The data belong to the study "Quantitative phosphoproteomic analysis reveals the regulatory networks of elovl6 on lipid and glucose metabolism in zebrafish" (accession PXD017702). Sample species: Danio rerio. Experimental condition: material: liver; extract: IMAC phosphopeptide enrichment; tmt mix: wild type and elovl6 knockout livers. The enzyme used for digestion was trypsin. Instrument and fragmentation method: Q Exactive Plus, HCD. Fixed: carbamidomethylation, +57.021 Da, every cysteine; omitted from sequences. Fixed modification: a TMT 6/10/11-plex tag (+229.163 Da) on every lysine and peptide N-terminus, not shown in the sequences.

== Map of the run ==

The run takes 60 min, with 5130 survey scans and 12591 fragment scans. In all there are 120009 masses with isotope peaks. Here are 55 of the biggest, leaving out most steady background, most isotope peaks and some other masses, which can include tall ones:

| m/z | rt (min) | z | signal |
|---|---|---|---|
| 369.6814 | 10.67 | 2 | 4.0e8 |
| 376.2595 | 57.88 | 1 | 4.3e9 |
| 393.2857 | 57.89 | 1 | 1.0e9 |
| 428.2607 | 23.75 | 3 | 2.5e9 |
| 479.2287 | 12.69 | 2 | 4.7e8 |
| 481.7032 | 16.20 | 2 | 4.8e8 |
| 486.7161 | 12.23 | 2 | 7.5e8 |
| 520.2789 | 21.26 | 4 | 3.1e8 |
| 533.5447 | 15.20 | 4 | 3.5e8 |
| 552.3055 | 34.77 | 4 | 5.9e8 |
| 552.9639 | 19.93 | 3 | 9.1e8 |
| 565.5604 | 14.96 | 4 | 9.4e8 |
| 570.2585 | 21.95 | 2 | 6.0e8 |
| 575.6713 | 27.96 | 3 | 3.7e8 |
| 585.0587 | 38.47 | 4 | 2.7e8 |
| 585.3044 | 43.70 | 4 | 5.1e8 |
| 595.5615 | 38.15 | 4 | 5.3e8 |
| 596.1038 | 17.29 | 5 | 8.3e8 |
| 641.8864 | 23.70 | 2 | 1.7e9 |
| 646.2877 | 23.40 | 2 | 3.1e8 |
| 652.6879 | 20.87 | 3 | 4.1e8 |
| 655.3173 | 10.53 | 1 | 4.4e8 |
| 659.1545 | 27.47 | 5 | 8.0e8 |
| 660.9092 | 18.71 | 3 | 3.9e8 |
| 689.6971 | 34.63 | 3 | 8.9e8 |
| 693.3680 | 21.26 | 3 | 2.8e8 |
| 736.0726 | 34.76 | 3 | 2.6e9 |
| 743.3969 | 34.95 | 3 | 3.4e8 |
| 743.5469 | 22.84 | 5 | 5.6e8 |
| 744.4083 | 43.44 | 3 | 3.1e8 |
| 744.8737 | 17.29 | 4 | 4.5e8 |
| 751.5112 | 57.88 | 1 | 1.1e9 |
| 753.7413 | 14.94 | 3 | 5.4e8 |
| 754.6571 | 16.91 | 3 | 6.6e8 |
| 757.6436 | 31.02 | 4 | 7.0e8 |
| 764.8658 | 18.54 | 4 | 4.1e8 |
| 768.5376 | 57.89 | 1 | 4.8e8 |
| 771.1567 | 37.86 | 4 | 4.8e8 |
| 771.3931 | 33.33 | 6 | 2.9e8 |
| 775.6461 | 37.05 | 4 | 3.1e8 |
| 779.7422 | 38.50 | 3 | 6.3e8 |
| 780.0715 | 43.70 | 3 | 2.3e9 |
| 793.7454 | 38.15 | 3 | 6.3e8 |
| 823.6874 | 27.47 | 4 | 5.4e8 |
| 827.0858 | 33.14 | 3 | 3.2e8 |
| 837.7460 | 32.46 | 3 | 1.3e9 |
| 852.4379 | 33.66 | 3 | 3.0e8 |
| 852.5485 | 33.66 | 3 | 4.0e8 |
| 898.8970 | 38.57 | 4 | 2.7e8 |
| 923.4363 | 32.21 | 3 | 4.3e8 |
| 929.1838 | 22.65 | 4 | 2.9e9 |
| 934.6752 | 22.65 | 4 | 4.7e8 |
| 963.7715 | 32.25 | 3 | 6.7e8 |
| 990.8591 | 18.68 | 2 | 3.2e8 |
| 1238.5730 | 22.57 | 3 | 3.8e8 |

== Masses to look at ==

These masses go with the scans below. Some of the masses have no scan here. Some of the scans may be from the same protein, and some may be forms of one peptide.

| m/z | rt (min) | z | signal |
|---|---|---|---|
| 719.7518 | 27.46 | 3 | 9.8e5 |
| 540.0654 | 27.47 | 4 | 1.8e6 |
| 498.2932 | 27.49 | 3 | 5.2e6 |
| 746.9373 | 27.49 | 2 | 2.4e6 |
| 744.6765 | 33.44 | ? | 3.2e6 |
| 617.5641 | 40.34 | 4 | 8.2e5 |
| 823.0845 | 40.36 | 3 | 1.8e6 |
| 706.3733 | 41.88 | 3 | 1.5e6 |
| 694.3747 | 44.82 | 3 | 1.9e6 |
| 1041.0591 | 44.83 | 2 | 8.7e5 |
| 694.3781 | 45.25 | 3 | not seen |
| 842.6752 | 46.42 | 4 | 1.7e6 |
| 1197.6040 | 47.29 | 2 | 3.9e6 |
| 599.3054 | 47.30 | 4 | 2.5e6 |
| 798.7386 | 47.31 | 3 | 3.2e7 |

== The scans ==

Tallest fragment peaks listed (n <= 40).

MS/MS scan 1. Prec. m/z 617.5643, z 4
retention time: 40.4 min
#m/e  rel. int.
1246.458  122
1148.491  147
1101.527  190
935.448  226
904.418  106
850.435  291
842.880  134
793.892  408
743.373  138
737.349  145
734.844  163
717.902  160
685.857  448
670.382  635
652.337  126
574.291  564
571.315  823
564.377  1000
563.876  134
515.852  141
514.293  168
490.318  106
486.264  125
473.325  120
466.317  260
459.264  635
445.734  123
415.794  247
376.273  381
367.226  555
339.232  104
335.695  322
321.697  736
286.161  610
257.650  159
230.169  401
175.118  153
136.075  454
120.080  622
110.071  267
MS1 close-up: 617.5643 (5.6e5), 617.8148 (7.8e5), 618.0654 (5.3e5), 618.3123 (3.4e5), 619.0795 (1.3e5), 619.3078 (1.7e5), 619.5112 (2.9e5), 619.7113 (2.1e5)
Putative peptide: HFGVLTDLRPS[+79.9663]PTYN[+0.9840]GGGLR
Confidence: 0.80
Other contenders: something else (confidence 0.20)
Protein: Cdc42 effector protein 4a isoform X1 (cdc42ep4a, A0AC58IL30), if the peptide is right
Assignments: 110.071 = imm H | 120.080 = imm F | 136.075 = imm Y | 175.118 = y1 | 230.169 = intact tag | 257.650 = b2++ | 286.161 = b3++ | 335.695 = b4++ | 339.232 = a1 | 367.226 = b1 | 459.264 = y5 | 486.264 = TDLR internal | 514.293 = b2 | 571.315 = b3 | 574.291 = y6 | 670.382 = b4 | 685.857 = y13-H3PO4++ | 717.902 = b11-H3PO4++ | 734.844 = y13++ | 737.349 = y7 | 743.373 = y14-H3PO4++ | 793.892 = y15-H3PO4++ | 842.880 = y15++ | 850.435 = y16-H3PO4++ | 935.448 = y9 | 1101.527 = y11-H3PO4

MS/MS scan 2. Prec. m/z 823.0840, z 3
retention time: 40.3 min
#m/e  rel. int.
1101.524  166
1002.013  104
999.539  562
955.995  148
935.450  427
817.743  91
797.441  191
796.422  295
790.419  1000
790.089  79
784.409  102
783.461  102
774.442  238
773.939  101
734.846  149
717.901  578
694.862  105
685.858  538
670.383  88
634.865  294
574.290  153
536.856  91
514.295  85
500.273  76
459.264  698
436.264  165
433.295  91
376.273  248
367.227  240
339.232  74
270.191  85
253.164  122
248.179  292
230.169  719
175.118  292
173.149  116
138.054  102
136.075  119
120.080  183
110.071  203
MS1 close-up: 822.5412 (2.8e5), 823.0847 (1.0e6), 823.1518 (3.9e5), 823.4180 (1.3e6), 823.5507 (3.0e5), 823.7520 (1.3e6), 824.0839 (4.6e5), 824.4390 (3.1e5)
Putative peptide: HFGVLTDLRPSPT[+79.9663]YN[+0.9840]GGGLR
Confidence: 0.90
Protein: Cdc42 effector protein 4a isoform X1 (cdc42ep4a, A0AC58IL30)
Assignments: 110.071 = imm H | 120.080 = imm F | 136.075 = imm Y | 175.118 = y1 | 230.169 = intact tag | 270.191 = y2-H2O | 339.232 = a1 | 367.227 = b1 | 459.264 = y5 | 500.273 = b7++ | 514.295 = b2 | 574.290 = y6 | 634.865 = b9++ | 670.383 = b4 | 685.858 = y13-H3PO4++ | 717.901 = b11-H2O++ | 734.846 = y13++ | 783.461 = b5 | 790.419 = precursor-H3PO4+++ | 955.995 = b15-H3PO4++ | 999.539 = b7 | 1002.013 = y19-H3PO4++ | 1101.524 = y11-H3PO4

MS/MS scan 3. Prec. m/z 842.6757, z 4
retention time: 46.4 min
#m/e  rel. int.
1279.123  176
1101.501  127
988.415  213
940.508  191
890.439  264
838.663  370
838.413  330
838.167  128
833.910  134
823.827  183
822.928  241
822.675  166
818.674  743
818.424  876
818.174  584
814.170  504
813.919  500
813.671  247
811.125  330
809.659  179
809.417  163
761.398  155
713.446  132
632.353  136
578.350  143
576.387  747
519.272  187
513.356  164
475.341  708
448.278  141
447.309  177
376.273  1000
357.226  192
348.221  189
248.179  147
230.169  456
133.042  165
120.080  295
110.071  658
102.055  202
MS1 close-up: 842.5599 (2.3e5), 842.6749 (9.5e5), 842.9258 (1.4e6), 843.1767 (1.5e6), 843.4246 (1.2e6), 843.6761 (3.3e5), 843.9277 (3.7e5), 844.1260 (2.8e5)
Putative peptide: YGS[+79.9663]LEELCNLDLLRPQENSNHTVK
Confidence: 0.90
Protein: Wu:fc93h12 (wu:fc93h12, A0A2R8RIL8)
Assignments: 102.055 = imm E | 110.071 = imm H | 133.042 = imm C(cam) | 230.169 = intact tag | 348.221 = y4-H2O++ | 357.226 = y4++ | 376.273 = y1 | 475.341 = y2 | 519.272 = b3-H3PO4 | 576.387 = y3 | 632.353 = b4-H3PO4 | 713.446 = y4 | 761.398 = b5-H3PO4 | 818.174 = precursor-H3PO4++++ | 818.424 = precursor-H3PO4++++ 13C | 818.674 = precursor-H3PO4++++ 13C2 | 838.167 = precursor-H2O++++ | 838.413 = precursor-NH3++++ | 838.663 = precursor-NH3++++ 13C | 890.439 = b6-H3PO4 | 940.508 = y14++ | 988.415 = b6 | 1101.501 = b7 | 1279.123 = b20-H3PO4++

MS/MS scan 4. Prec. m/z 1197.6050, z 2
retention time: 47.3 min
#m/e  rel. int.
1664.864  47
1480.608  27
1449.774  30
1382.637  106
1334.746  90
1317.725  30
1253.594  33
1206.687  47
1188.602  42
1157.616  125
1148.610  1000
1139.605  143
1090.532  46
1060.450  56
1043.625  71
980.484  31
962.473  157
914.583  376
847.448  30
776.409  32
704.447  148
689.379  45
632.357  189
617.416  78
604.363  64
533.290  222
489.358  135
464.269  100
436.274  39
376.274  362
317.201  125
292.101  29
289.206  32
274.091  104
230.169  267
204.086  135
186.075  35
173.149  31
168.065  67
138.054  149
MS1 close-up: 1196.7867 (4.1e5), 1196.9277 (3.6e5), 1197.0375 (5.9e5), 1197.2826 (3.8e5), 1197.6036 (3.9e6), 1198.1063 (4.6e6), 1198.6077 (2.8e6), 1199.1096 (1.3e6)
Putative peptide: SFS[+79.9663]VGSADQYEPLSQIK
Confidence: 0.99
Protein: Wu:fc93h12 (wu:fc93h12, A0A2R8RIL8)
Assignments: 230.169 = intact tag | 289.206 = a1 | 317.201 = b1 | 376.274 = y1 | 436.274 = a2 | 464.269 = b2 | 489.358 = y2 | 533.290 = b3-H3PO4 | 617.416 = y3 | 632.357 = b4-H3PO4 | 689.379 = b5-H3PO4 | 704.447 = y4 | 776.409 = b6-H3PO4 | 847.448 = b7-H3PO4 | 914.583 = y6 | 962.473 = b8-H3PO4 | 1043.625 = y7 | 1060.450 = b8 | 1090.532 = b9-H3PO4 | 1148.610 = precursor-H3PO4++ | 1188.602 = precursor-H2O++ | 1206.687 = y8 | 1253.594 = b10-H3PO4 | 1317.725 = y9-NH3 | 1334.746 = y9 | 1382.637 = b11-H3PO4 | 1449.774 = y10 | 1480.608 = b11 | 1664.864 = y13

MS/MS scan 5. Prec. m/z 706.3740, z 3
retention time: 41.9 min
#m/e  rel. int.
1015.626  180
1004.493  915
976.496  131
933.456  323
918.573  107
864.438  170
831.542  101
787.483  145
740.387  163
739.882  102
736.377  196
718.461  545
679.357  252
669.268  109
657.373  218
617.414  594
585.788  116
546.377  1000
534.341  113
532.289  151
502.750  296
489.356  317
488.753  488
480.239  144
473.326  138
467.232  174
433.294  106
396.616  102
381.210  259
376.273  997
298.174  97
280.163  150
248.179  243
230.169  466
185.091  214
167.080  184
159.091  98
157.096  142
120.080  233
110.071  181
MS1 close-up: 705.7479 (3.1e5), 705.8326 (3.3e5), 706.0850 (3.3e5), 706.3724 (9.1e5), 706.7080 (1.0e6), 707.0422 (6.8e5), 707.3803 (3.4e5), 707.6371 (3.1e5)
Putative peptide: SQSFGQS[+79.9663]APSLTAGLK
Confidence: 0.99
Protein: non-specific serine/threonine protein kinase (mast2, E7F723)
Assignments: 120.080 = imm F | 157.096 = PS-CO internal | 167.080 = PS-H2O internal | 185.091 = PS internal | 230.169 = intact tag | 280.163 = PSL-H2O internal | 298.174 = PSL internal | 376.273 = y1 | 489.356 = y2 | 532.289 = b3 | 546.377 = y3 | 617.414 = y4 | 679.357 = b4 | 718.461 = y5 | 736.377 = b5 | 831.542 = y6 | 864.438 = b6 | 918.573 = y7 | 933.456 = b7-H3PO4 | 1004.493 = b8-H3PO4 | 1015.626 = y8

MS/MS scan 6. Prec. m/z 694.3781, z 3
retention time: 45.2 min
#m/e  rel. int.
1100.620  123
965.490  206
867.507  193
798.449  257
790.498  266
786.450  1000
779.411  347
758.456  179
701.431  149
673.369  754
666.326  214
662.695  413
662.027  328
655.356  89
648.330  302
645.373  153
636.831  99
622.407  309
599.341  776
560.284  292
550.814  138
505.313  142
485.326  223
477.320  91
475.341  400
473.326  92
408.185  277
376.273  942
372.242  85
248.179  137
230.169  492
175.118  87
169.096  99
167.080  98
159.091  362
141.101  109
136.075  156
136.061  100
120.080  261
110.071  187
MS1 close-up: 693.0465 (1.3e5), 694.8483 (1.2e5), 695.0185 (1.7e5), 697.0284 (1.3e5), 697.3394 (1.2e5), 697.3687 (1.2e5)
Putative peptide: DNTLLPPSGS[+79.9663]PAFVK
Confidence: 0.80
Other contenders: DNTLLPPS[+79.9663]GSPAFVK (confidence 0.20)
Positional isomers that this scan does not fully resolve.
Protein: Cdc42 effector protein 4a isoform X1 (cdc42ep4a, A0AC58IL30)
Assignments, taking the likeliest candidate: 120.080 = imm F | 141.101 = PA-CO internal | 169.096 = PA internal | 230.169 = intact tag | 376.273 = y1 | 475.341 = y2 | 550.814 = y9-H3PO4++ | 560.284 = b3 | 599.341 = y10-H3PO4++ | 622.407 = y3 | 645.373 = a4 | 648.330 = y10++ | 655.356 = b4-H2O | 673.369 = b4 | 758.456 = a5 | 786.450 = b5 | 790.498 = y5 | 1100.620 = y9-H3PO4

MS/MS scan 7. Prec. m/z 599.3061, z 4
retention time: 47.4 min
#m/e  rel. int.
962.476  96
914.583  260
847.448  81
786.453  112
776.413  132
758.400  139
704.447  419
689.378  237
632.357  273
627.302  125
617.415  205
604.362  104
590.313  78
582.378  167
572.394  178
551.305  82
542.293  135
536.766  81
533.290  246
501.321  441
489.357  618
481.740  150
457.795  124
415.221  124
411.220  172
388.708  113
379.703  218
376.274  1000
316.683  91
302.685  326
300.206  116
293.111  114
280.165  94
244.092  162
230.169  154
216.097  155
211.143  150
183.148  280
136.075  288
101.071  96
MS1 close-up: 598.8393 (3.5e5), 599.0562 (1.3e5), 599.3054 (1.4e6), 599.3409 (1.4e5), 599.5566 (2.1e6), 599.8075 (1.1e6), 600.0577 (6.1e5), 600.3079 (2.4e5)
Same neutral mass as scan 4, at another charge and at about the same time. A modification may sit on another residue here, which would move the fragments between the two sites. Shared peaks include scan 4's y1, y2, y3, y4 and y6.
Putative peptide: S[+79.9663]FSVGSADQYEPLSQIK
Confidence: 0.55
Other contenders: SFS[+79.9663]VGSADQYEPLSQIK (confidence 0.45)
Positional isomers that this scan does not fully resolve.
Protein: Wu:fc93h12 (wu:fc93h12, A0A2R8RIL8)
Assignments, taking the likeliest candidate: 101.071 = imm Q | 136.075 = imm Y | 183.148 = PL-CO internal | 211.143 = PL internal | 216.097 = SQ internal | 230.169 = intact tag | 244.092 = DQ internal | 293.111 = YE internal | 376.274 = y1 | 457.795 = y6++ | 489.357 = y2 | 533.290 = b3-H3PO4 | 617.415 = y3 | 632.357 = b4-H3PO4 | 689.378 = b5-H3PO4 | 704.447 = y4 | 776.413 = b6-H3PO4 | 847.448 = b7-H3PO4 | 914.583 = y6 | 962.476 = b8-H3PO4

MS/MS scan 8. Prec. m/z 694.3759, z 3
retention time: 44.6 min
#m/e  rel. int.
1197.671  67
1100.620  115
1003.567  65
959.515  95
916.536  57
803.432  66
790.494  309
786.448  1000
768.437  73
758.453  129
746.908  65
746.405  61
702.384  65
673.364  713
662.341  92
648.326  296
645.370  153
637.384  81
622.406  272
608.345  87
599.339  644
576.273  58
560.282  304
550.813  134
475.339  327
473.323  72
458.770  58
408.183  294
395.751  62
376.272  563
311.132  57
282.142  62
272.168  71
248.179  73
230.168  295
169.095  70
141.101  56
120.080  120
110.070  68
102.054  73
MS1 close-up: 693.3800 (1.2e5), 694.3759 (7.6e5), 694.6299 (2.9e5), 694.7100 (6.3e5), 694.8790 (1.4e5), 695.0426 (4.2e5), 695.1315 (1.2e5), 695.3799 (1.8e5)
Putative peptide: DNTLLPPSGS[+79.9663]PAFVK
Confidence: 0.95
Protein: Cdc42 effector protein 4a isoform X1 (cdc42ep4a, A0AC58IL30)
Assignments: 120.080 = imm F | 141.101 = PA-CO internal | 169.095 = PA internal | 230.168 = intact tag | 282.142 = PPS internal | 376.272 = y1 | 395.751 = y5++ | 458.770 = y7-H3PO4++ | 475.339 = y2 | 550.813 = y9-H3PO4++ | 560.282 = b3 | 599.339 = y10-H3PO4++ | 622.406 = y3 | 645.370 = a4 | 648.326 = y10++ | 673.364 = b4 | 758.453 = a5 | 768.437 = b5-H2O | 786.448 = b5 | 790.494 = y5 | 916.536 = y7-H3PO4 | 1003.567 = y8-H3PO4 | 1100.620 = y9-H3PO4 | 1197.671 = y10-H3PO4

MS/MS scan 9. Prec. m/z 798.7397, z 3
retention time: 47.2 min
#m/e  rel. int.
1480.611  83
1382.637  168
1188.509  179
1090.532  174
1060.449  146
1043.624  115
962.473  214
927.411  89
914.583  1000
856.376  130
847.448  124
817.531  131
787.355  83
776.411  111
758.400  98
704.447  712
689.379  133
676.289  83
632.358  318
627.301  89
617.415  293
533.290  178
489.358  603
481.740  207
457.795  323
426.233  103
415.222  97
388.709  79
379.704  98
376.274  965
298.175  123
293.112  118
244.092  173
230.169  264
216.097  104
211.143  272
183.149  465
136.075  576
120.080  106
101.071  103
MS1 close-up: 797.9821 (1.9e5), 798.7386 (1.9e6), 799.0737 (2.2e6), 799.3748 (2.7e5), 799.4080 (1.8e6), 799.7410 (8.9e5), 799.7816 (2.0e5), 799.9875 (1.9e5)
Same neutral mass as scan 4, in a different charge state and at about the same time. A modification may sit on another residue here, which would move the fragments between the two sites. Recurring here: scan 4's b8, b11, y1, y2, y3, y4, y6 and y7.
Putative peptide: S[+79.9663]FSVGSADQYEPLSQIK
Confidence: 0.50
Other contenders: SFS[+79.9663]VGSADQYEPLSQIK (confidence 0.45)
Positional isomers that this scan does not fully resolve.
Protein: Wu:fc93h12 (wu:fc93h12, A0A2R8RIL8)
Assignments, taking the likeliest candidate: 101.071 = imm Q | 120.080 = imm F | 136.075 = imm Y | 183.149 = PL-CO internal | 211.143 = PL internal | 216.097 = SQ internal | 230.169 = intact tag | 244.092 = DQ internal | 293.112 = YE internal | 298.175 = PLS internal | 376.274 = y1 | 426.233 = PLSQ internal | 457.795 = y6++ | 489.358 = y2 | 533.290 = b3-H3PO4 | 617.415 = y3 | 632.358 = b4-H3PO4 | 689.379 = b5-H3PO4 | 704.447 = y4 | 776.411 = b6-H3PO4 | 787.355 = b5 | 817.531 = y5 | 847.448 = b7-H3PO4 | 856.376 = b6-H2O | 914.583 = y6 | 927.411 = b7-H2O | 962.473 = b8-H3PO4 | 1043.624 = y7 | 1060.449 = b8 | 1090.532 = b9-H3PO4 | 1188.509 = b9 | 1382.637 = b11-H3PO4 | 1480.611 = b11

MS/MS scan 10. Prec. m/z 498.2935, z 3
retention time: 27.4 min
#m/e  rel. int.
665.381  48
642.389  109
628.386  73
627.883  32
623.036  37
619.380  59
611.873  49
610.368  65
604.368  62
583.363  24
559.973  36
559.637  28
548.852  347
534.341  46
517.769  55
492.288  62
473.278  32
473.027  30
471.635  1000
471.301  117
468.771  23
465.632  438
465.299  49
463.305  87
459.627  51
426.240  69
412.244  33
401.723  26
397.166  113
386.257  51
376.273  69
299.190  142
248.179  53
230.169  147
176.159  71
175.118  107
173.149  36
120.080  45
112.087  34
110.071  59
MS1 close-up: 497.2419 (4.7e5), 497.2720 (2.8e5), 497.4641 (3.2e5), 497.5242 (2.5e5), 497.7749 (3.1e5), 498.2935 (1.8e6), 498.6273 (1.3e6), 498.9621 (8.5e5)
Putative peptide: S[+79.9663]PKPGLLSR
Confidence: 0.90
Protein: Cdc42 effector protein 4a isoform X1 (cdc42ep4a, A0AC58IL30)
Assignments: 112.087 = imm R-NH3 | 175.118 = y1 | 230.169 = intact tag | 397.166 = b1 | 426.240 = b3++ | 465.632 = precursor-H3PO4+++ | 492.288 = precursor-H2O+++ | 548.852 = y8++ | 642.389 = y6

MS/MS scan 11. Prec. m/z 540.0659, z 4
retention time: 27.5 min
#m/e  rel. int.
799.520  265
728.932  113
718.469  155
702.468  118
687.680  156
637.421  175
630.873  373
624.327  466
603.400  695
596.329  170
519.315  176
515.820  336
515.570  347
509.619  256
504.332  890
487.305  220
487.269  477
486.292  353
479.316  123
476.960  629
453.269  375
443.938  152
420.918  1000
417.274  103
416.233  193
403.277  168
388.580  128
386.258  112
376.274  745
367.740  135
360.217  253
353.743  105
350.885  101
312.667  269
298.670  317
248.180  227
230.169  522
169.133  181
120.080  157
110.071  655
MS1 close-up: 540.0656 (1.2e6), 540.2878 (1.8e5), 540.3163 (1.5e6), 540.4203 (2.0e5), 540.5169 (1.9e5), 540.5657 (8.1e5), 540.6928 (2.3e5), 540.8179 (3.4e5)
Putative peptide: GEAHPKLS[+79.9663]PVVQK
Confidence: 0.99
Protein: Ras-related protein Rab-12 (rab44, A0A8N7T7A2)
Assignments: 110.071 = imm H | 230.169 = intact tag | 312.667 = b4++ | 360.217 = b6+++ | 376.274 = y1 | 416.233 = b2 | 487.269 = b3 | 487.305 = y2-NH3 | 504.332 = y2 | 515.570 = precursor-H3PO4++++ | 515.820 = precursor-H3PO4++++ 13C | 596.329 = a4 | 603.400 = y3 | 624.327 = b4 | 630.873 = b8-H3PO4++ | 702.468 = y4 | 718.469 = y9-H3PO4++ | 728.932 = b10-H3PO4++ | 799.520 = y5

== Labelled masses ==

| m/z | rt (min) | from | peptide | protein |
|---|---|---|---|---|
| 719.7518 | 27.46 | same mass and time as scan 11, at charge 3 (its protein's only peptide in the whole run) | GEAHPKLS[+79.9663]PVVQK | rab44 (rests on one peptide) |
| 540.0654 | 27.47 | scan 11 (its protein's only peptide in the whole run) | GEAHPKLS[+79.9663]PVVQK | rab44 (rests on one peptide) |
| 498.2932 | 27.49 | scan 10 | S[+79.9663]PKPGLLSR | cdc42ep4a |
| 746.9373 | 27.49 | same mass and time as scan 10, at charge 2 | S[+79.9663]PKPGLLSR | cdc42ep4a |
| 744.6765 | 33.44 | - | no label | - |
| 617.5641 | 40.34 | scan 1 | HFGVLTDLRPS[+79.9663]PTYN[+0.9840]GGGLR (uncertain) | cdc42ep4a, if the peptide is right |
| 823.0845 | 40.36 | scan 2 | HFGVLTDLRPSPT[+79.9663]YN[+0.9840]GGGLR | cdc42ep4a |
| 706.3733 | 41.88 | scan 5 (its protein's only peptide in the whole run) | SQSFGQS[+79.9663]APSLTAGLK | mast2 (rests on one peptide) |
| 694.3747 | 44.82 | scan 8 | DNTLLPPSGS[+79.9663]PAFVK | cdc42ep4a |
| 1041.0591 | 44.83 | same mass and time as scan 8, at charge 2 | DNTLLPPSGS[+79.9663]PAFVK | cdc42ep4a |
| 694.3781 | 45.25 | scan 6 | DNTLLPPSGS[+79.9663]PAFVK (site uncertain) | cdc42ep4a |
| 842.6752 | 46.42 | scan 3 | YGS[+79.9663]LEELCNLDLLRPQENSNHTVK | wu:fc93h12 |
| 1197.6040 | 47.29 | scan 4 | SFS[+79.9663]VGSADQYEPLSQIK | wu:fc93h12 |
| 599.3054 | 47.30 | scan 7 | S[+79.9663]FSVGSADQYEPLSQIK (site uncertain) | wu:fc93h12 |
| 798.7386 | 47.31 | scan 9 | S[+79.9663]FSVGSADQYEPLSQIK (site uncertain) | wu:fc93h12 |

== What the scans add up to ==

- Scans 2, 6, 8 and 10: 3 peptides of Cdc42 effector protein 4a isoform X1 (cdc42ep4a, A0AC58IL30). These scans cover residues 69-77, 95-109 and 154-173 of its 335 residues. Scan 1 may belong here too.
- Scans 3, 4, 7 and 9: 2 peptides of Wu:fc93h12 (wu:fc93h12, A0A2R8RIL8). These scans cover residues 304-320 and 862-885 of its 1300 residues.